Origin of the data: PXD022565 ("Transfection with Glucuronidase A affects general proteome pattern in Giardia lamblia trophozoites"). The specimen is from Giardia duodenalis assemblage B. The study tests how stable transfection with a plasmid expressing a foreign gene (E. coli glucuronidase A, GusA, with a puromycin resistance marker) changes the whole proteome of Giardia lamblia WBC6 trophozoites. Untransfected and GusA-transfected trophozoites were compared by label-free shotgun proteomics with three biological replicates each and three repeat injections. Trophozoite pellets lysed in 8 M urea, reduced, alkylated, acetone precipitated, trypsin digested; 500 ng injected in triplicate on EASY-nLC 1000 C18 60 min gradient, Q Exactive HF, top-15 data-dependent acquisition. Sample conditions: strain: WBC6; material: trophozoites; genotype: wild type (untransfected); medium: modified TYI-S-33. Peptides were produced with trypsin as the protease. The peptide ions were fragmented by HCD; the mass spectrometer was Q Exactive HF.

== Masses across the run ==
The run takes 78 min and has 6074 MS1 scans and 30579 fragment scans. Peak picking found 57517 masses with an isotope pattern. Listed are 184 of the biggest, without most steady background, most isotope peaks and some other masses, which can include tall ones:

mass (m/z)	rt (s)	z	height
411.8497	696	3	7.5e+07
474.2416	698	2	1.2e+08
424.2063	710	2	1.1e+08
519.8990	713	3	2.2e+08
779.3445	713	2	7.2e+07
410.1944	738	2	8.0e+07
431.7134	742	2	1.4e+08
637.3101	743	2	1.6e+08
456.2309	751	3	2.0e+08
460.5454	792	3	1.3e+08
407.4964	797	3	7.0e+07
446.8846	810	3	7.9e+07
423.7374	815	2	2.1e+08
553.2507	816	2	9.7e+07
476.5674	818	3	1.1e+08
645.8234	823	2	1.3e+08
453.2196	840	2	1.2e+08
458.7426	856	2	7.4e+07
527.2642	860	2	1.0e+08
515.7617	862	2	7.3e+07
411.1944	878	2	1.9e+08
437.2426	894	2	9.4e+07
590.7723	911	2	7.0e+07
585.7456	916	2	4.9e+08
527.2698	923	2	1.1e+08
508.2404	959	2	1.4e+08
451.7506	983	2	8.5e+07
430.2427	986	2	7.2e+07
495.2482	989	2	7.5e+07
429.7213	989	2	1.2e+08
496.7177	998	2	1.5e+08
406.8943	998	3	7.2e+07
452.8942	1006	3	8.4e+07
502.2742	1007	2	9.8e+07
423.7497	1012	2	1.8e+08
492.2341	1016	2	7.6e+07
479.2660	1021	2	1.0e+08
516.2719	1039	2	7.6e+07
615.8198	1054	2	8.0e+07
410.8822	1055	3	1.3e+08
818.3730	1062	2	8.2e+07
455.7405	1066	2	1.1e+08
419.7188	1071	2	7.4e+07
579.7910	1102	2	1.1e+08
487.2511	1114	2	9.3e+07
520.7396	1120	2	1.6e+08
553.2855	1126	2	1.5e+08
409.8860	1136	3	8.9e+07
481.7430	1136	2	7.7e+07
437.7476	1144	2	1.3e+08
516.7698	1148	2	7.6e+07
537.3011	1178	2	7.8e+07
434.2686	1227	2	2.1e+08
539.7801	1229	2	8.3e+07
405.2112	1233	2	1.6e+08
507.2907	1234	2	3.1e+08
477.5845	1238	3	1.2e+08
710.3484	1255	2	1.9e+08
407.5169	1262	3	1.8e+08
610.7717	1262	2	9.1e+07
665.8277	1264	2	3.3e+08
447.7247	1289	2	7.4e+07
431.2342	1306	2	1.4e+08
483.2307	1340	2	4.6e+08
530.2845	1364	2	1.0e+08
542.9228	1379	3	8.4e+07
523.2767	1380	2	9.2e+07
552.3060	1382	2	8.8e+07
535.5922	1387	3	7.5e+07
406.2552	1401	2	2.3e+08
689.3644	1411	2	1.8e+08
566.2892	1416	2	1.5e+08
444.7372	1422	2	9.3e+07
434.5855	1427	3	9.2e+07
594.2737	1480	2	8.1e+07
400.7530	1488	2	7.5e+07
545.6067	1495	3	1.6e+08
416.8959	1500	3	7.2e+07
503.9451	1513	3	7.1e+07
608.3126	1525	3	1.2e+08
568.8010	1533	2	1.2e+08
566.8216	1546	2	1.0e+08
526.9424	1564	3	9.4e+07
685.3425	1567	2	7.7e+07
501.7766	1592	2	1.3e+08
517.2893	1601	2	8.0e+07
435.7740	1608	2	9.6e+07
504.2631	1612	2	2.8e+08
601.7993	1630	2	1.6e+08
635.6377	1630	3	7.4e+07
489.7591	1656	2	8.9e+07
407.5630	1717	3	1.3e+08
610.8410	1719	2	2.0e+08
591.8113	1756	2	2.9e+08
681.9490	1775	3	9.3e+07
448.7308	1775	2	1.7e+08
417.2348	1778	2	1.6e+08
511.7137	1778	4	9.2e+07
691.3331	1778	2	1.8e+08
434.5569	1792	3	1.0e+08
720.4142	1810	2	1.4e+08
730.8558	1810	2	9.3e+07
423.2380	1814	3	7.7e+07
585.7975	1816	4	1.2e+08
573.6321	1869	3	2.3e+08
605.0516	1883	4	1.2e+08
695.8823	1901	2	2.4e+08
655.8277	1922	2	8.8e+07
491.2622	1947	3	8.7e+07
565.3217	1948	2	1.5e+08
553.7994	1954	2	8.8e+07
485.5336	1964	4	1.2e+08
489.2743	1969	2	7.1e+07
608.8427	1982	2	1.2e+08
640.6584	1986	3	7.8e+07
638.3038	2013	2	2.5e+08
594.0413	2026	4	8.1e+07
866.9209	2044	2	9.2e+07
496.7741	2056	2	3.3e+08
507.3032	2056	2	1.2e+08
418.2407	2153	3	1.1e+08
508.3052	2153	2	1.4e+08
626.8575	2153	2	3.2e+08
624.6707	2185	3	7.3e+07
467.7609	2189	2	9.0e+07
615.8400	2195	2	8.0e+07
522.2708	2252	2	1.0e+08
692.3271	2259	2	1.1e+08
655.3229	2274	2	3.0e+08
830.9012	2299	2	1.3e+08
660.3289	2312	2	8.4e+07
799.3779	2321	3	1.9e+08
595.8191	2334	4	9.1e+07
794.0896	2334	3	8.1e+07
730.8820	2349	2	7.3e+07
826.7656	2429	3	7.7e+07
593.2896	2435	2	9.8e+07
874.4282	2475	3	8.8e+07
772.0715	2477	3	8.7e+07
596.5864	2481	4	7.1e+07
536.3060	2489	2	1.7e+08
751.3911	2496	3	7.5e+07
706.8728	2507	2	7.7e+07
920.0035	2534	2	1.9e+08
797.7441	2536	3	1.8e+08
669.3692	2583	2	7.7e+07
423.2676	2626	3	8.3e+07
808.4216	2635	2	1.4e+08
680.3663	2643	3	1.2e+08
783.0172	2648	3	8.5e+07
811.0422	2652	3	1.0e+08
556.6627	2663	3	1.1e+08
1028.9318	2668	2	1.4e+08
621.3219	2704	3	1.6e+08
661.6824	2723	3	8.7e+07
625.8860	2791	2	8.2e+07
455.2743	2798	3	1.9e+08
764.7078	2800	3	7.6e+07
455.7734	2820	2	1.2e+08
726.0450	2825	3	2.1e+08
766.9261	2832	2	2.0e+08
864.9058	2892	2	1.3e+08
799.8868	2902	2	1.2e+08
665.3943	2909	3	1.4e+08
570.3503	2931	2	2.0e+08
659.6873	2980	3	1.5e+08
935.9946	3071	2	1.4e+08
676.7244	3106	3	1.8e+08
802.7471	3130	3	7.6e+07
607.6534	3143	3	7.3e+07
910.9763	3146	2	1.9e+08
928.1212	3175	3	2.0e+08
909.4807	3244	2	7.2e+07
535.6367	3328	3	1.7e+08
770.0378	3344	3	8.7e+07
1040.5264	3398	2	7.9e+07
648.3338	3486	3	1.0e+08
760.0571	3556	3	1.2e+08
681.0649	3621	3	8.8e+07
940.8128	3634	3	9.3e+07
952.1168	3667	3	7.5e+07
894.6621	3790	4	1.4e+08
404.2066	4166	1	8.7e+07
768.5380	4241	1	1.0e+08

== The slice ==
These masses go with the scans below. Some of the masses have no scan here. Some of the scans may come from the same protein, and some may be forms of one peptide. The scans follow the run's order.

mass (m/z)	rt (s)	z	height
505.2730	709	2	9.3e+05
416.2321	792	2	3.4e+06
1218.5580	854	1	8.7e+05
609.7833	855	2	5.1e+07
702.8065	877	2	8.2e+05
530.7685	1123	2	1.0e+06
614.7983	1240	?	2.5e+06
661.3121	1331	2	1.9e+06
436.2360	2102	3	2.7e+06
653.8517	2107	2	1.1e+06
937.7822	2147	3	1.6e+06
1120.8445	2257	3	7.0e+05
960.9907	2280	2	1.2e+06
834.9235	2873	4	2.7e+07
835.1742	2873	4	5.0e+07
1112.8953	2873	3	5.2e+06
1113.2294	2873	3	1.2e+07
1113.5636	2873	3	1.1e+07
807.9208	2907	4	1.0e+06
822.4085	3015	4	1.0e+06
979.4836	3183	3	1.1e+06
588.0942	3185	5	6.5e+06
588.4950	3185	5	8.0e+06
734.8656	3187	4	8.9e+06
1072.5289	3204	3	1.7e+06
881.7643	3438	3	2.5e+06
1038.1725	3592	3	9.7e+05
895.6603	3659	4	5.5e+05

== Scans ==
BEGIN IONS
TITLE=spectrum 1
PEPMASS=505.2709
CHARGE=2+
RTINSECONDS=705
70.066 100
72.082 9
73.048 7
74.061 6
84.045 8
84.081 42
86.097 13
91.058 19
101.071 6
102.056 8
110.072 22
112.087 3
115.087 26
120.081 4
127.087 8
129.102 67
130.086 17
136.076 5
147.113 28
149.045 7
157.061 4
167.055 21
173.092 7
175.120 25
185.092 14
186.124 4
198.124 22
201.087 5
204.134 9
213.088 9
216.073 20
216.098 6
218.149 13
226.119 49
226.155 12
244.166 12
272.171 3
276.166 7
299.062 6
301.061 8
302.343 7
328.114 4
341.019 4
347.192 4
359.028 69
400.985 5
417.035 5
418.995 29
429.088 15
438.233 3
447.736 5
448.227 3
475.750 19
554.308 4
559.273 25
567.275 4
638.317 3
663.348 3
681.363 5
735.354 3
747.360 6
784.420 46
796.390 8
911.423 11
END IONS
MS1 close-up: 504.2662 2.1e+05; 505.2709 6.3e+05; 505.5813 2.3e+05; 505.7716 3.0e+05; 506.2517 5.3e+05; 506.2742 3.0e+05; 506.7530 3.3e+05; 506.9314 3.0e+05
Fragment annotation: none made
Proposed sequence: none found

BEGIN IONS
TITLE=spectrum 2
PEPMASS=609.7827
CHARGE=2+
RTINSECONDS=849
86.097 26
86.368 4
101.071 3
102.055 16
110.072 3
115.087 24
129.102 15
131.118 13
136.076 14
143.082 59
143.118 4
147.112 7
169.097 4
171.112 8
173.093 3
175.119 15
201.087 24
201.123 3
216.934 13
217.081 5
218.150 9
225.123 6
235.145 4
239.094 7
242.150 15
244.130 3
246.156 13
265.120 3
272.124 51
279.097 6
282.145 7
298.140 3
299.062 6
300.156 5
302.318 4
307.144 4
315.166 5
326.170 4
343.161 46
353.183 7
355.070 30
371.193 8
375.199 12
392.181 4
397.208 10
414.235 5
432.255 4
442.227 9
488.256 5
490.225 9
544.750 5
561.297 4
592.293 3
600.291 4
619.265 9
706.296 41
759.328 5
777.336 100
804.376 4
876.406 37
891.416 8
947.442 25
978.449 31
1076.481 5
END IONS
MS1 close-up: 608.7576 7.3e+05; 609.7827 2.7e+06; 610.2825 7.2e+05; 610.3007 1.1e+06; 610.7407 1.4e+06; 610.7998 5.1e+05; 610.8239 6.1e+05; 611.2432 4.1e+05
Fragment annotation: y1 +R (175.119) | y2 +A (246.156) | y3 +E (375.199) | y4 +D (490.225) | y5 +E (619.265) | y6 +S (706.296) | y7 +A (777.336) | y8 +V (876.406) | y9 +A (947.442) | y10 +E (1076.481) | b2 +AA (143.082) | b3 +E (272.124) | b4 +A (343.161) | b5 +V (442.227) | b7 +AS (600.291) | y7-H2O (759.328) | a2 (115.087) | a3 (244.130) | a4 (315.166) | a5 (414.235) | int. AV-CO (143.118) | int. AV (171.112) | int. AE-CO (173.093) | int. AE (201.087) | int. SE (217.081) | int. AVA (242.150) | int. EAV-H2O (282.145) | int. EAV (300.156) | int. AEAV (371.193) | imm E (102.055)
Proposed sequence: AAEAVASEDEAR
Reliability: high, 99%
Lower-ranked matches: none close

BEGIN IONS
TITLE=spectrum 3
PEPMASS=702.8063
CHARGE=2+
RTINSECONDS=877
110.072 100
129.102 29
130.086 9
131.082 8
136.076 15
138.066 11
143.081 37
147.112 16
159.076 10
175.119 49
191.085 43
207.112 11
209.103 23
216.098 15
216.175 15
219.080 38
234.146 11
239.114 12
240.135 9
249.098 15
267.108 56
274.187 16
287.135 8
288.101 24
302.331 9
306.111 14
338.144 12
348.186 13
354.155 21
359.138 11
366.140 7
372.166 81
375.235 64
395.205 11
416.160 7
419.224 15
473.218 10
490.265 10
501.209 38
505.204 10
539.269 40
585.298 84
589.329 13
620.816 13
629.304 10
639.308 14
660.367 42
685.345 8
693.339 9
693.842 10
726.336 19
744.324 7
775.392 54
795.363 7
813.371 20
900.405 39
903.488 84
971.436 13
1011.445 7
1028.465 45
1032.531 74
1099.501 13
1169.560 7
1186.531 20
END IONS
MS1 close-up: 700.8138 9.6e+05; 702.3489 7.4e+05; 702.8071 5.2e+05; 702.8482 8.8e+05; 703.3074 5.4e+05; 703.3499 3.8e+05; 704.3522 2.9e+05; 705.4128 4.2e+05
Fragment annotation: y1 +K (147.112) | y2 +S (234.146) | y3 +N (348.186) | y4 +A (419.224) | y6 +GY (639.308) | y7 +S (726.336) | y8 +S (813.371) | y9 +S (900.405) | y10 +A (971.436) | y11 +G (1028.465) | y12 +A (1099.501) | y13 +S (1186.531) | b2 +SM (219.080) | b3 +S (306.111) | b6 +AGA (505.204) | y1-H2O (129.102) | y1-NH3 (130.086) | y8-H2O (795.363) | y11-NH3 (1011.445) | b3-H2O (288.101) | b4-H2O (359.138) | b5-H2O (416.160) | a2 (191.085) | int. SAG (216.098) | int. SAGA (287.135) | imm Y (136.076)
Proposed sequence: SMSAGASSSGYANSK
Reliability: high, 99%
Lower-ranked matches: none close
Likely interfering peptide: YAHEKDAVDTVR (2+, m/z 702.35): y1 (175.119) | y2 (274.187) | b3 (372.166) | y3 (375.235) | b4 (501.209) | y5 (589.329) | b5 (629.304) | y6 (660.367) | b6 (744.324) | y7 (775.392) | y8 (903.488) | y9 (1032.531)

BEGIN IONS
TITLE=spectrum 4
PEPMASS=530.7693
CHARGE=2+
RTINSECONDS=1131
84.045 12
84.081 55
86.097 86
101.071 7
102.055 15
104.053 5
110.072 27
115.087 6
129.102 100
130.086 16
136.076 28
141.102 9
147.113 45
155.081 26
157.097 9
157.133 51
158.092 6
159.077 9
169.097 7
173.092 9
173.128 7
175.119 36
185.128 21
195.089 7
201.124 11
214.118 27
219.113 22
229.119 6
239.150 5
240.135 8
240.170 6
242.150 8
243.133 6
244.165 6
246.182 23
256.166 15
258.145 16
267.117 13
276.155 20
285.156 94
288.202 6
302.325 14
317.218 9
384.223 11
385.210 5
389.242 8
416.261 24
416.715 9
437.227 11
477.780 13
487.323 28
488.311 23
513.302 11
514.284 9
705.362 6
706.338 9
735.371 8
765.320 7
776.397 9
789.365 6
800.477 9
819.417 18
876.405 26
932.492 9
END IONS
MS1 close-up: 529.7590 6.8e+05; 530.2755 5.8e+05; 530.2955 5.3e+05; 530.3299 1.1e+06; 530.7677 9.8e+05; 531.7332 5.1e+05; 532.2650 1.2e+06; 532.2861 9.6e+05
Fragment annotation: y1 +R (175.119) | y3 +IQ (416.261) | y7 (876.405) | b2 +AL (185.128) | y1-NH3 (158.092) | a2 (157.133) | a3 (244.165) | imm E-H2O (84.045) | imm L/I (86.097) | imm Q (101.071) | imm E (102.055)
Proposed sequence: ALSDEEIQR
Reliability: medium, 75%
Lower-ranked matches: none close

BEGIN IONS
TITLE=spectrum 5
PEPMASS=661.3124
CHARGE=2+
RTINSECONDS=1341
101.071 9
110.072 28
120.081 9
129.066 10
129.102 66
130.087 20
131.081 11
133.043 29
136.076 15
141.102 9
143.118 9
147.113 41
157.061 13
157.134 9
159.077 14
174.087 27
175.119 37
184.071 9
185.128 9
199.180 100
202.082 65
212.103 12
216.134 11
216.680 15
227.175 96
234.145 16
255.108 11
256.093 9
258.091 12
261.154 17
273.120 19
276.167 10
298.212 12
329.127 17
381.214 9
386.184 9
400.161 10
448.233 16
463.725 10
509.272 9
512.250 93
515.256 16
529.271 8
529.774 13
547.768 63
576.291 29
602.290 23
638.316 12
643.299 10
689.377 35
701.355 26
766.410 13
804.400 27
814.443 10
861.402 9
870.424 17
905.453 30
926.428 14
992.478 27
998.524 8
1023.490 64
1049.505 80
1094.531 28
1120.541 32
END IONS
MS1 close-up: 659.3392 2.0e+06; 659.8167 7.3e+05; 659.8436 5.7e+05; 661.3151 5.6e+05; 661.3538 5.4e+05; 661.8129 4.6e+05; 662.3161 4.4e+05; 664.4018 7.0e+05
Fragment annotation: y1 +R (175.119) | y3 +C(cam)L (448.233) | y4 +Q (576.291) | y5 +I (689.377) | y6 +D (804.400) | y7 +T (905.453) | y8 +S (992.478) | y9 +G (1049.505) | y10 +A (1120.541) | b2 +NS (202.082) | b3 +A (273.120) | b2-H2O (184.071) | b3-H2O (255.108) | b3-NH3 (256.093) | a2 (174.087) | imm Q (101.071) | imm C(cam) (133.043)
Proposed sequence: NSAGSTDIQC(cam)LR
Reliability: high, 99%
Lower-ranked matches: none close
Likely interfering peptide: LIAPC(cam)KEQFSK (2+, m/z 660.85): y1 (147.113) | b2 (227.175) | y2 (234.145) | b3 (298.212) | y3 (381.214) | y4 (509.272) | y5 (638.316) | y6 (766.410) | y8 (1023.490) | y9 (1094.531)

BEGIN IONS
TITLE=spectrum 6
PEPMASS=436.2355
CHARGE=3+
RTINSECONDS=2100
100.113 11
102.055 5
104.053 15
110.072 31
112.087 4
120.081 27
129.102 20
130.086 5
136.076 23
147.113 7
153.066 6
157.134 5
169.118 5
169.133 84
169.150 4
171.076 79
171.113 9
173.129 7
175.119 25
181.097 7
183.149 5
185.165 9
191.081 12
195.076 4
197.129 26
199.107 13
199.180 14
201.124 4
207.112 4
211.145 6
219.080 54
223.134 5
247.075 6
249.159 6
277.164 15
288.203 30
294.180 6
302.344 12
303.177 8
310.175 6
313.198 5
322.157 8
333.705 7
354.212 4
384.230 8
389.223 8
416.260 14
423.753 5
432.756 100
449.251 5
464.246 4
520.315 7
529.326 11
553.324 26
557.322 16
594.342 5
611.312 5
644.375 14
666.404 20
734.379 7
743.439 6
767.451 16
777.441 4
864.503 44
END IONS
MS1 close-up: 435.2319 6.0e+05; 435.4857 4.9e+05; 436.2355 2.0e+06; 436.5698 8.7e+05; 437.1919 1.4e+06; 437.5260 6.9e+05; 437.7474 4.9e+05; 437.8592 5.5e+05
Fragment annotation: y1 +R (175.119) | y2 +Q (303.177) | y3 +I (416.260) | y4 +H (553.324) | y4++ (277.164) | y5 +I (666.404) | y5++ (333.705) | y6 +T (767.451) | y6++ (384.230) | y7 +P (864.503) | y7++ (432.756) | y9+++ +PV (354.212) | b2 +DM (247.075) | y7-H2O++ (423.753) | a2 (219.080) | int. PV-CO (169.133) | int. PT-CO (171.113) | int. PT-H2O (181.097) | int. PV (197.129) | int. PT (199.107) | int. PVP (294.180) | int. PTIH (449.251) | imm M (104.053) | imm H (110.072) | imm R-NH3 (112.087)
Proposed sequence: DMPVPTIHIQR
Reliability: high, 99%
Lower-ranked matches: none close

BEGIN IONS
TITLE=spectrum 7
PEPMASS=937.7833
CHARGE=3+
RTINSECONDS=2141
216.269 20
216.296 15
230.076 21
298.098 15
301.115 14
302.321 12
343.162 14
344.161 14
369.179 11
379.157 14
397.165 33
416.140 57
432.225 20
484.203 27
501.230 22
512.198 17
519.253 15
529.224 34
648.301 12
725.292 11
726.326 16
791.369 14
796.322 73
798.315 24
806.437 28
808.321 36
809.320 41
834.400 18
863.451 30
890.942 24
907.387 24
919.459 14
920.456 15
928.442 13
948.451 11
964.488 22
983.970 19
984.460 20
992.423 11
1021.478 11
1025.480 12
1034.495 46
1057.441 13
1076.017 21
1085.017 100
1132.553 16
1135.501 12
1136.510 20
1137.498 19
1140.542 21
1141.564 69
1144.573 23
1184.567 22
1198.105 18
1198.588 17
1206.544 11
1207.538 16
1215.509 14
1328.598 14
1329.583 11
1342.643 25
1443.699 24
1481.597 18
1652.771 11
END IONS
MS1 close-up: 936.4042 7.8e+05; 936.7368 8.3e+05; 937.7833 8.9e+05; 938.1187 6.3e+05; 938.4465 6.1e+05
Fragment annotation: y8 (806.437) | y9 +G (863.451) | y9++ (432.225) | y10 +T (964.488) | y12 +GY (1184.567) | y14 +GT (1342.643) | y15 +T (1443.699) | y17++ +SH (834.400) | y18++ +L (890.942) | y19++ +D (948.451) | y20++ +A (983.970) | y21++ +T (1034.495) | y22++ +T (1085.017) | y23++ +L (1141.564) | y24++ +L (1198.105) | b3 +DAN (301.115) | b4 +D (416.140) | b5 +L (529.224) | y21-H2O++ (1025.480) | y22-H2O++ (1076.017) | y23-H2O++ (1132.553) | b5-NH3 (512.198) | b7-NH3 (726.326) | a5 (501.230) | int. ND (230.076) | int. NDL (343.162)
Proposed sequence: DANDLLTTADLSHTGTGYTGPPSHAAAR at M+1
Reliability: high, 99%
Lower-ranked matches: none close

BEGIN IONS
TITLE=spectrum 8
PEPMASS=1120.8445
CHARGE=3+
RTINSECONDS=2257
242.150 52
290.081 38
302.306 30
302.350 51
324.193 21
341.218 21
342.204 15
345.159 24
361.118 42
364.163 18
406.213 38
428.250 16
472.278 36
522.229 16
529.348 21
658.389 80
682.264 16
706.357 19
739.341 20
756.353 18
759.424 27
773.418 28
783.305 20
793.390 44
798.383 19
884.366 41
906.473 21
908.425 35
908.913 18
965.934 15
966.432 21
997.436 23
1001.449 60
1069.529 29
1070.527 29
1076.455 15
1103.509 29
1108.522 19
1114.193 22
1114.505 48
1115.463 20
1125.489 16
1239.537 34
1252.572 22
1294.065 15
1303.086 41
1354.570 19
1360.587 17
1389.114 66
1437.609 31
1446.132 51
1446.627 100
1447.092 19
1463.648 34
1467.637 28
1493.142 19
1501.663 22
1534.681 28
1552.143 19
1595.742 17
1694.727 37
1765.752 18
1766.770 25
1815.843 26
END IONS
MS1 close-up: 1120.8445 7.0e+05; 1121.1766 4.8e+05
Fragment annotation: y3 +GC(cam)K (364.163) | y5 +SA (522.229) | y6 +C(cam) (682.264) | y7 +T (783.305) | y8 +T (884.366) | y9 +L (997.436) | y11 +GA (1125.489) | y12 +N (1239.537) | y13 +D (1354.570) | y14 +L (1467.637) | y15 +K (1595.742) | y15++ (798.383) | y17 +GY (1815.843) | y17++ (908.425) | y18++ +D (965.934) | y19++ +A (1001.449) | y21++ +TL (1108.522) | y23++ +C(cam)Q (1252.572) | y24++ +T (1303.086) | y25++ +D (1360.587) | y26++ +G (1389.114) | y27++ +N (1446.132) | b3 +EVL (342.204) | b7 (756.353) | b16 (1765.752) | b27++ (1463.648) | y24-H2O++ (1294.065) | y27-NH3++ (1437.609) | y28-NH3++ (1501.663) | b3-H2O (324.193) | int. LQ (242.150) | int. VLQ (341.218) | y18++ M+1 (966.432) | y27++ M+1 (1446.627) | b16 M+1 (1766.770)
Proposed sequence: EVLQNGDTC(cam)QTLADGYKLDNGALTTC(cam)SAGC(cam)K
Reliability: high, 99%
Lower-ranked matches: none close

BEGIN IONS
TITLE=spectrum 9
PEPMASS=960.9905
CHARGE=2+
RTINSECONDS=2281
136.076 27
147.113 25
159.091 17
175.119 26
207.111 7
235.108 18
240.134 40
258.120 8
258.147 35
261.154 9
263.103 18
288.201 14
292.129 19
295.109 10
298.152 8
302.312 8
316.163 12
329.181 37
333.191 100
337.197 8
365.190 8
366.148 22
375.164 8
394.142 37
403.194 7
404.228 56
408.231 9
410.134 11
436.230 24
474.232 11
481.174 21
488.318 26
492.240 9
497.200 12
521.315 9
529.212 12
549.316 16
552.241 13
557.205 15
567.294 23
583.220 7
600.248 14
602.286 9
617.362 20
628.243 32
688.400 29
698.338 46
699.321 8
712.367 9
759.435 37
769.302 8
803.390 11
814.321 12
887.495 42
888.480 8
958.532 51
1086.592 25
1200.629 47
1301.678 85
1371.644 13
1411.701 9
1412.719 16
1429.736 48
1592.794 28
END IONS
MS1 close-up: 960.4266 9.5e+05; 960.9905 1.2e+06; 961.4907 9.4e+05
Fragment annotation: y1 +R (175.119) | y2 +L (288.201) | y4 +SL (488.318) | y5 +E (617.362) | y6 +A (688.400) | y7 +A (759.435) | y8 +Q (887.495) | y9 +A (958.532) | y10 +Q (1086.592) | y11 +N (1200.629) | y12 +T (1301.678) | y13 +Q (1429.736) | y14 +Y (1592.794) | b3 +ASV (258.147) | b4 +A (329.181) | b5 +Y (492.240) | y13-NH3 (1412.719) | b3-H2O (240.134) | b5-H2O (474.232) | b6-H2O (602.286) | int. AY-CO (207.111) | int. AY (235.108) | int. YQ (292.129) | imm Y (136.076)
Proposed sequence: ASVAYQTNQAQAAESLLR
Reliability: high, 99%
Lower-ranked matches: none close

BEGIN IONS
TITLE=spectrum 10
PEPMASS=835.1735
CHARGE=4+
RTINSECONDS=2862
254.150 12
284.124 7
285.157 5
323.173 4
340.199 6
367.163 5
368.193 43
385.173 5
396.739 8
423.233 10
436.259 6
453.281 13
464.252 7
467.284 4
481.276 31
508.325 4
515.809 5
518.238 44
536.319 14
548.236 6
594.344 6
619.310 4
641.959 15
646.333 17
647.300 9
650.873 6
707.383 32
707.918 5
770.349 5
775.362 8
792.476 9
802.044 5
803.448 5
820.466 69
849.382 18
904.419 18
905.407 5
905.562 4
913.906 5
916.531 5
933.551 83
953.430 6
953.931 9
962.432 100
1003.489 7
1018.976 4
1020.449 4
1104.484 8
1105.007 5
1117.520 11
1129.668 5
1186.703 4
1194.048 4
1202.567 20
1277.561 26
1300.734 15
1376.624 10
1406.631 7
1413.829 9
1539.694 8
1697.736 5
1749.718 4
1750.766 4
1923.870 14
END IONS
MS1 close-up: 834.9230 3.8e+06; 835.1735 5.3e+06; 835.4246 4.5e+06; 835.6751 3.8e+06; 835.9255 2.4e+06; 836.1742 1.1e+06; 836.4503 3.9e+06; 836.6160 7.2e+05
Fragment annotation: y4 (518.238) | y5 +K (646.333) | y7 +EE (904.419) | y8 +V (1003.489) | y9 +N (1117.520) | y10 +C(cam) (1277.561) | y11 +V (1376.624) | y12 +Y (1539.694) | y12++ (770.349) | y14++ +GT (849.382) | y15++ +E (913.906) | y16 +P (1923.870) | y16++ (962.432) | y16+++ (641.959) | y17++ +I (1018.976) | y21++ (1202.567) | y21+++ (802.044) | b4 (423.233) | b5 +I (536.319) | b7 +GN (707.383) | b8 +I (820.466) | b9 +L (933.551) | b9++ (467.284) | b10++ +P (515.809) | b11 +V (1129.668) | b12 +G (1186.703) | b13 +N (1300.734) | b13++ (650.873) | b14 +I (1413.829) | y16-H2O++ (953.430) | y16-NH3++ (953.931) | y21-NH3++ (1194.048) | b8-NH3 (803.448) | b9-NH3 (916.531) | a5 (508.325) | a8 (792.476) | a9 (905.562) | int. PVG (254.150) | int. PEG (284.124) | int. IGN (285.157) | int. PVGN (368.193) | int. PEGT (385.173) | int. PVGNI (481.276) | int. PEGTY (548.236) | int. PEGTYV (647.300)
Proposed sequence: ATLHIGNILPVGNIPEGTYVC(cam)NVEEKPMDR at M+1
Reliability: high, 99%
Lower-ranked matches: none close

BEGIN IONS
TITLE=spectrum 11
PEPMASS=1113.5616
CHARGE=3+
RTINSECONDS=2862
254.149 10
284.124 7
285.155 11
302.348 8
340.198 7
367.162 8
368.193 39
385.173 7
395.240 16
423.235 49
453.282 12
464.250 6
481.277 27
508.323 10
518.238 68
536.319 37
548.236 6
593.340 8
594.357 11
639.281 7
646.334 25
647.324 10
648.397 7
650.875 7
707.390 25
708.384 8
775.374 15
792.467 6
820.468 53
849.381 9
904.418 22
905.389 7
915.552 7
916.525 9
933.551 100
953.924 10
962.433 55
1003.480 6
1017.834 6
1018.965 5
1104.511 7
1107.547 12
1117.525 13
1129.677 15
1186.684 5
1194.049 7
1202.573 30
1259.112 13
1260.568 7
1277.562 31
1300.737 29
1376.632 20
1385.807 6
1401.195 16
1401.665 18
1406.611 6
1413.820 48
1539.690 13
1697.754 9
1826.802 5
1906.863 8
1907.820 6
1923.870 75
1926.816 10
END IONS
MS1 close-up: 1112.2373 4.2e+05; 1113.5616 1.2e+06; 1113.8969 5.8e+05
Fragment annotation: y4 (518.238) | y5 +K (646.334) | y6 +E (775.374) | y7 +E (904.418) | y8 +V (1003.480) | y9 +N (1117.525) | y10 +C(cam) (1277.562) | y10++ (639.281) | y11 +V (1376.632) | y12 +Y (1539.690) | y14 +GT (1697.754) | y14++ (849.381) | y15 +E (1826.802) | y16 +P (1923.870) | y16++ (962.433) | y17++ +I (1018.965) | y19++ +GN (1104.511) | y21++ +PV (1202.573) | y22++ +L (1259.112) | y25++ +GNI (1401.195) | y27+++ +HI (1017.834) | b4 (423.235) | b5 +I (536.319) | b6 +G (593.340) | b7 +N (707.390) | b8 +I (820.468) | b9 +L (933.551) | b11 +PV (1129.677) | b12 +G (1186.684) | b13 +N (1300.737) | b13++ (650.875) | b14 +I (1413.820) | y15-NH3++ (905.389) | y16-NH3++ (953.924) | y21-NH3++ (1194.049) | b9-H2O (915.552) | b9-NH3 (916.525) | a4 (395.240) | a5 (508.323) | a8 (792.467) | int. PVG (254.149) | int. PEG (284.124) | int. IGN (285.155) | int. PVGN (368.193) | int. PEGT (385.173) | int. PVGNI (481.277) | int. PEGTY (548.236)
Proposed sequence: ATLHIGNILPVGNIPEGTYVC(cam)NVEEKPMDR at M+2
Reliability: high, 99%
Lower-ranked matches: none close

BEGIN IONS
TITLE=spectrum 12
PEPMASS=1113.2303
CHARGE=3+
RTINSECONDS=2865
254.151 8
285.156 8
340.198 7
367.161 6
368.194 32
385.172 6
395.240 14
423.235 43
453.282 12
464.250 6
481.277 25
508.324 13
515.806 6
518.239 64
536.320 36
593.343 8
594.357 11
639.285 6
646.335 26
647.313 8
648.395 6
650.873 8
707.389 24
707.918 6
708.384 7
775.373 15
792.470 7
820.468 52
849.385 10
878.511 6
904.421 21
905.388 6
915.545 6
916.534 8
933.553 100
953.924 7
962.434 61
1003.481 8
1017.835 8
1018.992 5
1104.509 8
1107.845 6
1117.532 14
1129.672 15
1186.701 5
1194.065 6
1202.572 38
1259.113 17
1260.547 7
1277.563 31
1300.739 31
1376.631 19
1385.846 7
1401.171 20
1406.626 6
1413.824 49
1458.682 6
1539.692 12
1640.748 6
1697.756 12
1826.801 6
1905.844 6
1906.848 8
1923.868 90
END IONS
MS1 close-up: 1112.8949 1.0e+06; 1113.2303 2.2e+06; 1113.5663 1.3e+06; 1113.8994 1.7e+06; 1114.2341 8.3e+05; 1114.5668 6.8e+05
Fragment annotation: y4 (518.239) | y5 +K (646.335) | y6 +E (775.373) | y7 +E (904.421) | y8 +V (1003.481) | y9 +N (1117.532) | y10 +C(cam) (1277.563) | y10++ (639.285) | y11 +V (1376.631) | y12 +Y (1539.692) | y13 +T (1640.748) | y14 +G (1697.756) | y14++ (849.385) | y15 +E (1826.801) | y16 +P (1923.868) | y16++ (962.434) | y19++ +GNI (1104.509) | y21++ +PV (1202.572) | y22++ +L (1259.113) | y27+++ (1017.835) | b4 (423.235) | b5 +I (536.320) | b6 +G (593.343) | b7 +N (707.389) | b8 +I (820.468) | b9 +L (933.553) | b10++ +P (515.806) | b11 +V (1129.672) | b12 +G (1186.701) | b13 +N (1300.739) | b13++ (650.873) | b14 +I (1413.824) | y10-NH3 (1260.547) | y15-NH3++ (905.388) | y16-H2O (1905.844) | y16-NH3 (1906.848) | y16-NH3++ (953.924) | y21-NH3++ (1194.065) | b9-H2O (915.545) | b9-NH3 (916.534) | a4 (395.240) | a5 (508.324) | a8 (792.470) | int. PVG (254.151) | int. IGN (285.156) | int. PVGN (368.194) | int. PEGT (385.172) | int. PVGNI (481.277)
Proposed sequence: ATLHIGNILPVGNIPEGTYVC(cam)NVEEKPMDR at M+1
Reliability: high, 99%
Lower-ranked matches: none close

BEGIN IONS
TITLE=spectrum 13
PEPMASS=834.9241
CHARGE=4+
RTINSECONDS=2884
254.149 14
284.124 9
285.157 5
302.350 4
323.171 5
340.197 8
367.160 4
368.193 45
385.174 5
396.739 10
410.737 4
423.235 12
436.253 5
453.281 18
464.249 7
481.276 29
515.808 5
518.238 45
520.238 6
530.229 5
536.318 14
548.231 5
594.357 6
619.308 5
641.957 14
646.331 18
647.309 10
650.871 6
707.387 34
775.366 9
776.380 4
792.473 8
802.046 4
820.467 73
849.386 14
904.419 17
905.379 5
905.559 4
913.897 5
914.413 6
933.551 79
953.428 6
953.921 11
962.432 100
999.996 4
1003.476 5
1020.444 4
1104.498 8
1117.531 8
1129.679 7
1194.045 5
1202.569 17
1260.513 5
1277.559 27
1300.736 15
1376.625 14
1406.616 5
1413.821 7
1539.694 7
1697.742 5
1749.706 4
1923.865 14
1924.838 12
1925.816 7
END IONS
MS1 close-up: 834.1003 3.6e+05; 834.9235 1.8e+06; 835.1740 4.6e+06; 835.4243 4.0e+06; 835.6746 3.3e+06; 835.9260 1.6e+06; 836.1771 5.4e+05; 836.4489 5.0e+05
Fragment annotation: y4 (518.238) | y5 +K (646.331) | y7 +EE (904.419) | y9 +NV (1117.531) | y10 +C(cam) (1277.559) | y11 +V (1376.625) | y12 +Y (1539.694) | y14++ +GT (849.386) | y15++ +E (913.897) | y16 +P (1923.865) | y16++ (962.432) | y16+++ (641.957) | y19++ +GNI (1104.498) | y21++ +PV (1202.569) | y21+++ (802.046) | b4 (423.235) | b5 +I (536.318) | b7 +GN (707.387) | b8 +I (820.467) | b8++ (410.737) | b9 +L (933.551) | b10++ +P (515.808) | b11 +V (1129.679) | b13 +GN (1300.736) | b13++ (650.871) | b14 +I (1413.821) | y16-H2O++ (953.428) | y16-NH3++ (953.921) | y21-NH3++ (1194.045) | a8 (792.473) | a9 (905.559) | int. PVG (254.149) | int. PEG (284.124) | int. IGN (285.157) | int. PVGN (368.193) | int. PEGT (385.174) | int. PVGNI (481.276) | int. PEGTY (548.231)
Proposed sequence: ATLHIGNILPVGNIPEGTYVC(cam)NVEEKPMDR
Reliability: high, 99%
Lower-ranked matches: none close

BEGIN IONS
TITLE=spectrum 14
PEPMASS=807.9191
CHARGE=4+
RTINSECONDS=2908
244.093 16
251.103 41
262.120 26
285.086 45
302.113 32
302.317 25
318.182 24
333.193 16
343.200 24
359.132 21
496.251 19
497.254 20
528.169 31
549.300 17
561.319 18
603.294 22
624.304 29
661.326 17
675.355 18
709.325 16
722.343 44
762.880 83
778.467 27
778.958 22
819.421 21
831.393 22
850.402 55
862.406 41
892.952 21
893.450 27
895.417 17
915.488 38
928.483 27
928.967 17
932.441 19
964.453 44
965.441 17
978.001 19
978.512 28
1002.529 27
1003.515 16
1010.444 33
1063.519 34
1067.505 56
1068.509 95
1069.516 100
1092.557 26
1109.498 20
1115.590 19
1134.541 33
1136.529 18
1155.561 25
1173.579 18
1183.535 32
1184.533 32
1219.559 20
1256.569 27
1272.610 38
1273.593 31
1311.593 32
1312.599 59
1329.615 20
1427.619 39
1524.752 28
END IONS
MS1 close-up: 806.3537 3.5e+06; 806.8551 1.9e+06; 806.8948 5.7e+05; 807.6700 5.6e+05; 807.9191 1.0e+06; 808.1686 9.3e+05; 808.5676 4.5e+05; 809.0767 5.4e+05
Fragment annotation: y5 (624.304) | y7 +PE (850.402) | y8 +N (964.453) | y9 +V (1063.519) | y10 +A (1134.541) | y14 (1524.752) | y14++ (762.880) | y15++ +L (819.421) | y16++ +F (892.952) | y17++ +A (928.483) | y18++ +V (978.001) | b11 (1173.579) | b19++ (978.512) | y12-NH3 (1311.593) | b10-NH3 (1069.516) | b11-H2O (1155.561) | int. VAF (318.182) | y16++ M+1 (893.450) | y12-NH3 M+1 (1312.599)
Proposed sequence: KNGLINSETESVVAFLPVGHAVNPEYGQTR at M+2
Reliability: fairly high, 90%
Lower-ranked matches: none close

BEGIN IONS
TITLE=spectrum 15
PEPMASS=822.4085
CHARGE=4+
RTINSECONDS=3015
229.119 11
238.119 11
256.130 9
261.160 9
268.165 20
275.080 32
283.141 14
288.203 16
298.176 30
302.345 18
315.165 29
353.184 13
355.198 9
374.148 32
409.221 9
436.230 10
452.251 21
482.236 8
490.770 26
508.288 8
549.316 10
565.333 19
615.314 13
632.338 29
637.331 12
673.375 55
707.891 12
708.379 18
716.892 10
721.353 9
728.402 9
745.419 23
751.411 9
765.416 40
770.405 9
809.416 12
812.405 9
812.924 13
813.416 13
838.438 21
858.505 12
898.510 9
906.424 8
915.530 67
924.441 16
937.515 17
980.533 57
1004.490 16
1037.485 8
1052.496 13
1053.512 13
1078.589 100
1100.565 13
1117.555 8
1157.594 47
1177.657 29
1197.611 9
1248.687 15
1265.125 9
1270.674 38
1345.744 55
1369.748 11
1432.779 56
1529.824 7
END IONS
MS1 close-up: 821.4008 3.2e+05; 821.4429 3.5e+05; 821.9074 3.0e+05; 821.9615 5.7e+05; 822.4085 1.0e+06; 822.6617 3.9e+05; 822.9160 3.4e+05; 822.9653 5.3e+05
Fragment annotation: y6 (770.405) | y8 +PL (980.533) | y8++ (490.770) | y22++ (1265.125) | y24+++ +NQ (924.441) | b3 +SNI (315.165)
Proposed sequence: SNILSNQPYMTHVTNAYNSGLPLMHDLVR at M+1
Reliability: low, 50%
Lower-ranked matches: none close

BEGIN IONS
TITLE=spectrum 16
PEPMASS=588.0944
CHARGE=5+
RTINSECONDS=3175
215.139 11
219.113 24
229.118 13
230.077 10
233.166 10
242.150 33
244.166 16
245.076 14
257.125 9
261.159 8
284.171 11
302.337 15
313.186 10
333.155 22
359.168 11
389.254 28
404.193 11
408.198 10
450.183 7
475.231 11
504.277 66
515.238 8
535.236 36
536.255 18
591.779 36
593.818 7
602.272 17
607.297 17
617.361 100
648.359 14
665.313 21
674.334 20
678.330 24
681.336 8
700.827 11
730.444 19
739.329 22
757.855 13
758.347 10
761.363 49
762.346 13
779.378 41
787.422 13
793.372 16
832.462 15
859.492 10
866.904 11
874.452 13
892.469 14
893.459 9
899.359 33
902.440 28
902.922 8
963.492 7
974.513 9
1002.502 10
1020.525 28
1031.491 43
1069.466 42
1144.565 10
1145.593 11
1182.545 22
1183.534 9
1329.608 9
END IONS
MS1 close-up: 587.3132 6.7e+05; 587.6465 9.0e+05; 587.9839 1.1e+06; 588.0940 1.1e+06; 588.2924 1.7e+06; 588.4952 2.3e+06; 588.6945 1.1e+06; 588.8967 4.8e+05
Fragment annotation: y2 +HK (284.171) | y4 +C(cam)A (515.238) | y5 +S (602.272) | y6 +H (739.329) | y7 +C(cam) (899.359) | y7++ (450.183) | y9 +GI (1069.466) | y9++ (535.236) | y10 +L (1182.545) | y10++ (591.779) | y11 +F (1329.608) | y11++ (665.313) | y12++ +A (700.827) | y13++ +N (757.855) | y14++ +A (793.372) | y15++ +F (866.904) | b4 (408.198) | b5 +Q (536.255) | b6 +A (607.297) | b7 +A (678.330) | b8 +T (779.378) | b9 +I (892.469) | b10 +A (963.492) | b11 +G (1020.525) | b8-H2O (761.363) | b8-NH3 (762.346) | b9-H2O (874.452) | b11-H2O (1002.502) | b13-H2O++ (593.818) | int. TI (215.139) | int. AF (219.113) | int. FL-CO (233.166) | int. IAG (242.150) | int. ANA (257.125) | int. FL (261.159) | int. AGIA (313.186) | int. FAN (333.155) | int. AFAN (404.193)
Proposed sequence: GNVHQAATIAGIAFANAFLGIC(cam)HSC(cam)AHK
Reliability: high, 99%
Lower-ranked matches: none close

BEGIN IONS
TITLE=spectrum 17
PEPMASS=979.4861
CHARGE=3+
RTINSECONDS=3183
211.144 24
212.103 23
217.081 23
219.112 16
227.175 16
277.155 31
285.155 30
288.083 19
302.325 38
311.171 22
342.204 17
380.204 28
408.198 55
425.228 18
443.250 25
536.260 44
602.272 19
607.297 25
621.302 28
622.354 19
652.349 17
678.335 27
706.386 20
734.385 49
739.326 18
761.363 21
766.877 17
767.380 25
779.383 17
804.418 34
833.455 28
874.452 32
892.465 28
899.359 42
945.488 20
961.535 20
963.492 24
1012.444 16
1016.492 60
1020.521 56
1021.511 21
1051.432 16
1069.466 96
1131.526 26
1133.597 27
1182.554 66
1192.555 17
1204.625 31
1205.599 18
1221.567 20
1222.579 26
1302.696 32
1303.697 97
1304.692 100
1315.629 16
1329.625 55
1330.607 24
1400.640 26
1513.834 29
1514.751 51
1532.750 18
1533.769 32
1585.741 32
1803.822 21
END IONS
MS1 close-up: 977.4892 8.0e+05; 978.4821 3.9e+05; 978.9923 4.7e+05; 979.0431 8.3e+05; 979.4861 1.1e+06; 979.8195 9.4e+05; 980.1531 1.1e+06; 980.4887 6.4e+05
The same neutral mass as scan 16, in a different charge state and at about the same time. Shared peaks include scan 16's b10, b11, y5, y6, y7, y9, y10 and y11.
Fragment annotation: y5 (602.272) | y6 +H (739.326) | y7 +C(cam) (899.359) | y8 +I (1012.444) | y9 +G (1069.466) | y10 +L (1182.554) | y11 +F (1329.625) | y12 +A (1400.640) | y14 +AN (1585.741) | y16 +AF (1803.822) | b4 (408.198) | b5 +Q (536.260) | b6 +A (607.297) | b7 +A (678.335) | b8 +T (779.383) | b9 +I (892.465) | b10 +A (963.492) | b11 +G (1020.521) | b12 +I (1133.597) | b13 +A (1204.625) | b17++ (804.418) | b8-H2O (761.363) | b9-H2O (874.452) | b10-H2O (945.488) | a4 (380.204) | int. AF (219.112)
Proposed sequence: GNVHQAATIAGIAFANAFLGIC(cam)HSC(cam)AHK
Reliability: high, 99%
Lower-ranked matches: none close

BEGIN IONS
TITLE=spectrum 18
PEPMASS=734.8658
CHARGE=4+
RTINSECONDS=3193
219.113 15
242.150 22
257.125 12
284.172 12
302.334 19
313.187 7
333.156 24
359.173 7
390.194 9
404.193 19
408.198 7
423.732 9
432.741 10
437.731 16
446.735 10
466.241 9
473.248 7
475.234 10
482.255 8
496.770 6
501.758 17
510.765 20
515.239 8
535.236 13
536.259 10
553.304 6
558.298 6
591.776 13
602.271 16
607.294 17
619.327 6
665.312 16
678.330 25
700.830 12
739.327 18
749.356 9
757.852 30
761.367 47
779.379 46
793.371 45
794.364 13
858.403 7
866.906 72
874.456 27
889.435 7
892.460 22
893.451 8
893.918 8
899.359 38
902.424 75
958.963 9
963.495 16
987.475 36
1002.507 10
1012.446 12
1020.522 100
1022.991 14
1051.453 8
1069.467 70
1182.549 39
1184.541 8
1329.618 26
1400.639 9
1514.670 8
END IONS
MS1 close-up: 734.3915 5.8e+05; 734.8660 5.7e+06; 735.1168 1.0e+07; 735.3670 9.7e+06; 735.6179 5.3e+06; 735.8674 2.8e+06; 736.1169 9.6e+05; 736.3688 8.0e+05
Same neutral mass as scan 16, at another charge and at about the same time. Recurring here: scan 16's y10, y10++, y11, y11++, y12++, y13++, y14++ and y15++.
Fragment annotation: y2 +HK (284.172) | y4 +C(cam)A (515.239) | y5 +S (602.271) | y6 +H (739.327) | y7 +C(cam) (899.359) | y8 +I (1012.446) | y9 +G (1069.467) | y9++ (535.236) | y10 +L (1182.549) | y10++ (591.776) | y11 +F (1329.618) | y11++ (665.312) | y12++ +A (700.830) | y13++ +N (757.852) | y14++ +A (793.371) | y15++ +F (866.906) | y16++ +A (902.424) | y17++ +I (958.963) | y18++ +G (987.475) | y19++ +A (1022.991) | y25+++ (889.435) | b4 (408.198) | b5 +Q (536.259) | b6 +A (607.294) | b7 +A (678.330) | b8 +T (779.379) | b8++ (390.194) | b9 +I (892.460) | b9++ (446.735) | b10 +A (963.495) | b10++ (482.255) | b11 +G (1020.522) | b11++ (510.765) | y9-H2O (1051.453) | y16-NH3++ (893.918) | b8-H2O (761.367) | b9-H2O (874.456) | b9-H2O++ (437.731) | b10-H2O++ (473.248) | b11-H2O (1002.507) | b11-H2O++ (501.758) | b12-H2O++ (558.298) | int. AF (219.113) | int. IAG (242.150) | int. ANA (257.125) | int. AGIA (313.187) | int. FAN (333.156) | int. AFAN (404.193)
Proposed sequence: GNVHQAATIAGIAFANAFLGIC(cam)HSC(cam)AHK
Reliability: high, 99%
Lower-ranked matches: none close

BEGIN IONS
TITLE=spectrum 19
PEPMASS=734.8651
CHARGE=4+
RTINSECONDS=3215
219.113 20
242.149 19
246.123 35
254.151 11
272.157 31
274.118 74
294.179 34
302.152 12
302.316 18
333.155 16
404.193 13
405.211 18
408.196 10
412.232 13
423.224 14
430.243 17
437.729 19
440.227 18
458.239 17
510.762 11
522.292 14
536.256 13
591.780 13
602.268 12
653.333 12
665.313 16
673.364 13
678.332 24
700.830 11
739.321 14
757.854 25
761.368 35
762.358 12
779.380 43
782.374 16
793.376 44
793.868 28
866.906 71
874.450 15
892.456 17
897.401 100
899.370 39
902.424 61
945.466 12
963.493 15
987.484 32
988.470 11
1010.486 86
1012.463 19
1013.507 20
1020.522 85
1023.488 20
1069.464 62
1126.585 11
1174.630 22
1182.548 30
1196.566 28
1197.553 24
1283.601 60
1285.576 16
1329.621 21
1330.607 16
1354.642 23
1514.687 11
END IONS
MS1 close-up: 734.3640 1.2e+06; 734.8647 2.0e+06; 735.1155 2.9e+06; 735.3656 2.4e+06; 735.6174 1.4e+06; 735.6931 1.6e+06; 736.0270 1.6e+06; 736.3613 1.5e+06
The same precursor as scan 18 and at about the same time. The peaks in common include that scan's y11, y11++, y12++, y13++, y14++, y15++, y16++ and y18++.
Fragment annotation: y5 (602.268) | y6 +H (739.321) | y7 +C(cam) (899.370) | y8 +I (1012.463) | y9 +G (1069.464) | y10 +L (1182.548) | y10++ (591.780) | y11 +F (1329.621) | y11++ (665.313) | y12++ +A (700.830) | y13 +N (1514.687) | y13++ (757.854) | y14++ +A (793.376) | y15++ +F (866.906) | y16++ +A (902.424) | y18++ +GI (987.484) | b4 (408.196) | b5 +Q (536.256) | b7 +AA (678.332) | b8 +T (779.380) | b9 +I (892.456) | b10 +A (963.493) | b11 +G (1020.522) | b11++ (510.762) | b8-H2O (761.368) | b8-NH3 (762.358) | b9-H2O (874.450) | b9-H2O++ (437.729) | int. AF (219.113) | int. IAG (242.149) | int. FAN (333.155) | int. AFAN (404.193)
Proposed sequence: GNVHQAATIAGIAFANAFLGIC(cam)HSC(cam)AHK
Reliability: high, 99%
Lower-ranked matches: none close

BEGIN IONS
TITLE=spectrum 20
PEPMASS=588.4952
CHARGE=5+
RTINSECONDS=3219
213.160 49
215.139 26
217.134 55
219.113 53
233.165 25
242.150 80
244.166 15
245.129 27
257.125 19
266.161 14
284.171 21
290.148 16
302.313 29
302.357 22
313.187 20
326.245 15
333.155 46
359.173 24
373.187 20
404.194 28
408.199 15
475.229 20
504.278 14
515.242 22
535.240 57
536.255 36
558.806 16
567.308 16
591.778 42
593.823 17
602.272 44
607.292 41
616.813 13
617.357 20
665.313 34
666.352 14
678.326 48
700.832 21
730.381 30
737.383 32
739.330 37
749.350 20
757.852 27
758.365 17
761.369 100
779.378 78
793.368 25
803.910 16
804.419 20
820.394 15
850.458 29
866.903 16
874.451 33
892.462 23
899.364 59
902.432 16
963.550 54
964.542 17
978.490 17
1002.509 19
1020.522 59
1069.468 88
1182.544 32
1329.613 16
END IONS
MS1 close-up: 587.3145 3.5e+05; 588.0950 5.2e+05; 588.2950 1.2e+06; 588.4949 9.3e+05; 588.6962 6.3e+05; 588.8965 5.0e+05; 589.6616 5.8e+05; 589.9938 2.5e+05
Fragment annotation: y2 +HK (284.171) | y4 +C(cam)A (515.242) | y5 +S (602.272) | y6 +H (739.330) | y7 +C(cam) (899.364) | y9 +GI (1069.468) | y9++ (535.240) | y10 +L (1182.544) | y10++ (591.778) | y11 +F (1329.613) | y11++ (665.313) | y12++ +A (700.832) | y13++ +N (757.852) | y14++ +A (793.368) | y15++ +F (866.903) | y16++ +A (902.432) | b4 (408.199) | b5 +Q (536.255) | b6 +A (607.292) | b7 +A (678.326) | b8 +T (779.378) | b9 +I (892.462) | b11 +AG (1020.522) | b12++ +I (567.308) | b17++ (804.419) | y2-H2O (266.161) | y13-NH3++ (749.350) | b8-H2O (761.369) | b9-H2O (874.451) | b11-H2O (1002.509) | b13-H2O++ (593.823) | int. TI (215.139) | int. AF (219.113) | int. IAG (242.150) | int. ANA (257.125) | int. AFA (290.148) | int. AGIA (313.187) | int. FAN (333.155) | int. AFAN (404.194)
Proposed sequence: GNVHQAATIAGIAFANAFLGIC(cam)HSC(cam)AHK at M+2
Reliability: high, 99%
Lower-ranked matches: none close

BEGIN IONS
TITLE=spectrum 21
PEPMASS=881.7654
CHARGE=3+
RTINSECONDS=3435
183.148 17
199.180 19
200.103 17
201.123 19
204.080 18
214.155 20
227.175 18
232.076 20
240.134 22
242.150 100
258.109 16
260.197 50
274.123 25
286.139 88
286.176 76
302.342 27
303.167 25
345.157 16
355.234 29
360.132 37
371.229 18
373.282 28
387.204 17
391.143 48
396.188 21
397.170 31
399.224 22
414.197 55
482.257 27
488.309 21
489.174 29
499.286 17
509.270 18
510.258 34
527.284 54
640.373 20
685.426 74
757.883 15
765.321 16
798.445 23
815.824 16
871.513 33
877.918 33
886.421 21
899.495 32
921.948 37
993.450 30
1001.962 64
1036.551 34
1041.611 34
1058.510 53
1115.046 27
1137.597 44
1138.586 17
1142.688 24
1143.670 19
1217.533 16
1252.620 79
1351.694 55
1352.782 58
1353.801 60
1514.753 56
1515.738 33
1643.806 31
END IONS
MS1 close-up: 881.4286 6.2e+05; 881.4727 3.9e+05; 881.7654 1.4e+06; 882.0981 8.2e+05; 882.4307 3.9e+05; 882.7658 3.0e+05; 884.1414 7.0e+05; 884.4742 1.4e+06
Fragment annotation: y2 +LK (260.197) | y3 +I (373.282) | y4 +D (488.309) | y6 +FY (798.445) | y7 +T (899.495) | y8 +H (1036.551) | y9 +T (1137.597) | y10 +D (1252.620) | y11 +V (1351.694) | y12 +Y (1514.753) | y12++ (757.883) | y13 +E (1643.806) | y14++ +Q (886.421) | y15++ +A (921.948) | y16++ +C(cam) (1001.962) | y17++ +L (1058.510) | y18++ +L (1115.046) | b3 +GDI (286.139) | b4 +Q (414.197) | b5 +L (527.284) | b6 +L (640.373) | y14-NH3++ (877.918) | y16-NH3++ (993.450) | b4-H2O (396.188) | b4-NH3 (397.170) | b5-H2O (509.270) | b5-NH3 (510.258) | a5 (499.286) | int. LL-CO (199.180) | int. AQ (200.103) | int. C(cam)A-CO (204.080) | int. IQ-CO (214.155) | int. LL (227.175) | int. C(cam)A (232.076) | int. IQ (242.150) | int. QE (258.109) | int. LC(cam) (274.123) | int. LC(cam)A (345.157) | int. IQL (355.234) | int. C(cam)AQ (360.132) | int. LLC(cam) (387.204) | int. C(cam)AQE (489.174)
Proposed sequence: GDIQLLC(cam)AQEYVDTHTFYDILK at M+1
Reliability: high, 99%
Lower-ranked matches: none close

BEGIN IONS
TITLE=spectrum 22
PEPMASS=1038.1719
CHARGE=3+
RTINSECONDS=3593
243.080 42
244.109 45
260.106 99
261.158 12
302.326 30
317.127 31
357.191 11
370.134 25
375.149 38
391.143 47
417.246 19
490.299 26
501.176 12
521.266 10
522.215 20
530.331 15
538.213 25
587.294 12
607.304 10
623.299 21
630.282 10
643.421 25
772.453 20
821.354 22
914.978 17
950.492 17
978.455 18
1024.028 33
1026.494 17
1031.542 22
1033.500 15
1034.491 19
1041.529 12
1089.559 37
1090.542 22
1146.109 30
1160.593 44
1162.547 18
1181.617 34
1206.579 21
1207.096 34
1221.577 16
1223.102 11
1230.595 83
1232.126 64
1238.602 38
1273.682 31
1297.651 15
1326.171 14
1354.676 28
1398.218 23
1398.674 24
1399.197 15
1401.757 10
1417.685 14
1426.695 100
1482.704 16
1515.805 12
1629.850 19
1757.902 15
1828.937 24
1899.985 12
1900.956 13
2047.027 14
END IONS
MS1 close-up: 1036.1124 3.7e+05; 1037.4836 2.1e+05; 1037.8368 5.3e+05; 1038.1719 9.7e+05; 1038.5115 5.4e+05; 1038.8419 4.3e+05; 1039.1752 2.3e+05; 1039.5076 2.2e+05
Fragment annotation: y3 +LER (417.246) | y4 +L (530.331) | y5 +L (643.421) | y6 +E (772.453) | y8 +C(cam)V (1031.542) | y9 +E (1160.593) | y10 +I (1273.682) | y11 +K (1401.757) | y12 +N (1515.805) | y13 +N (1629.850) | y14 +Q (1757.902) | y15 +A (1828.937) | y15++ (914.978) | y16 +A (1899.985) | y16++ (950.492) | y17 +F (2047.027) | y17++ (1024.028) | y18++ +M (1089.559) | y19++ +L (1146.109) | y20++ +A (1181.617) | y21++ +T (1232.126) | y22++ +M (1297.651) | y23++ +G (1326.171) | y24++ +G (1354.676) | y25++ +S (1398.218) | y26++ +G (1426.695) | b2 +MQ (260.106) | b3 +G (317.127) | y26-H2O++ (1417.685) | b2-NH3 (243.080) | b6-NH3 (501.176)
Proposed sequence: MQGSGGMTALMFAAQNNKIEC(cam)VELLLER at M+1
Reliability: high, 99%
Lower-ranked matches: none close

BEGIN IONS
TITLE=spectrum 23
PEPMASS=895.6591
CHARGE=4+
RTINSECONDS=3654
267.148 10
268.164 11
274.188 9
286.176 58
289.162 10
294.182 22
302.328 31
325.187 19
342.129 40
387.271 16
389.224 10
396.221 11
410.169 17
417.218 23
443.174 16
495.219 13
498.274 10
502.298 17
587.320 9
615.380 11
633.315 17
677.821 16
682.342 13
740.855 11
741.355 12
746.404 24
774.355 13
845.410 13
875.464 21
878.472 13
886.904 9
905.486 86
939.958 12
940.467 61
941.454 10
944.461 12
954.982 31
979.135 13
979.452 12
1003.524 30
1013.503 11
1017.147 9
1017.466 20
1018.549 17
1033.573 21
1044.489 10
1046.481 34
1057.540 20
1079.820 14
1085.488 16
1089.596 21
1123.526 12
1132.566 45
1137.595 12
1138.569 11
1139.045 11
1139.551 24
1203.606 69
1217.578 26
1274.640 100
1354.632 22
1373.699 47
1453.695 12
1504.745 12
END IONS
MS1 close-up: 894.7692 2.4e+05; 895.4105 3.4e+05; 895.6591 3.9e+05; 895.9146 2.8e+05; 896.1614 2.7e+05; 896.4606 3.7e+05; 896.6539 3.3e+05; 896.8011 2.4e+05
Fragment annotation: none made
Proposed sequence: unassigned
A peptide near this m/z would explain some peaks: TALMVAAEQEMLDIVR (2+, m/z 895.46): y2 (274.188) | b3 (286.176) | y3 (387.271) | b4 (417.218) | y4 (502.298) | b6 (587.320) | y5 (615.380) | y7 (875.464) | y8 (1003.524) | y9 (1132.566) | y10 (1203.606) | y11 (1274.640) | y13 (1504.745)

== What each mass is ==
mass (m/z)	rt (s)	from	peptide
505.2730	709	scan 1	unknown
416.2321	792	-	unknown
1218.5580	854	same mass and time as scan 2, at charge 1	AAEAVASEDEAR
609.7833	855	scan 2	AAEAVASEDEAR
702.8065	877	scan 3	SMSAGASSSGYANSK
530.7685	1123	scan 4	ALSDEEIQR (uncertain)
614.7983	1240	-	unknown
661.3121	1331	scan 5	NSAGSTDIQC(cam)LR
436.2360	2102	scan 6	DMPVPTIHIQR
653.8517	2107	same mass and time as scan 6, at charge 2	DMPVPTIHIQR
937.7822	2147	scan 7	DANDLLTTADLSHTGTGYTGPPSHAAAR at M+1
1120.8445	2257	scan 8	EVLQNGDTC(cam)QTLADGYKLDNGALTTC(cam)SAGC(cam)K
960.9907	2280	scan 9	ASVAYQTNQAQAAESLLR
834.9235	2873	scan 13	ATLHIGNILPVGNIPEGTYVC(cam)NVEEKPMDR
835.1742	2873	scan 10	ATLHIGNILPVGNIPEGTYVC(cam)NVEEKPMDR at M+1
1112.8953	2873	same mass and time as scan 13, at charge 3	ATLHIGNILPVGNIPEGTYVC(cam)NVEEKPMDR
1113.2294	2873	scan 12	ATLHIGNILPVGNIPEGTYVC(cam)NVEEKPMDR at M+1
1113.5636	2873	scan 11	ATLHIGNILPVGNIPEGTYVC(cam)NVEEKPMDR at M+2
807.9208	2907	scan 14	KNGLINSETESVVAFLPVGHAVNPEYGQTR at M+2
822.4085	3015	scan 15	SNILSNQPYMTHVTNAYNSGLPLMHDLVR at M+1 (uncertain)
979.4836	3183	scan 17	GNVHQAATIAGIAFANAFLGIC(cam)HSC(cam)AHK
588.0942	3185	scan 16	GNVHQAATIAGIAFANAFLGIC(cam)HSC(cam)AHK
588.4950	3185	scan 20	GNVHQAATIAGIAFANAFLGIC(cam)HSC(cam)AHK at M+2
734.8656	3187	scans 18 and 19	GNVHQAATIAGIAFANAFLGIC(cam)HSC(cam)AHK
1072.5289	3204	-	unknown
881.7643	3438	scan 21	GDIQLLC(cam)AQEYVDTHTFYDILK at M+1
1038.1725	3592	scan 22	MQGSGGMTALMFAAQNNKIEC(cam)VELLLER at M+1
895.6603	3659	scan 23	unknown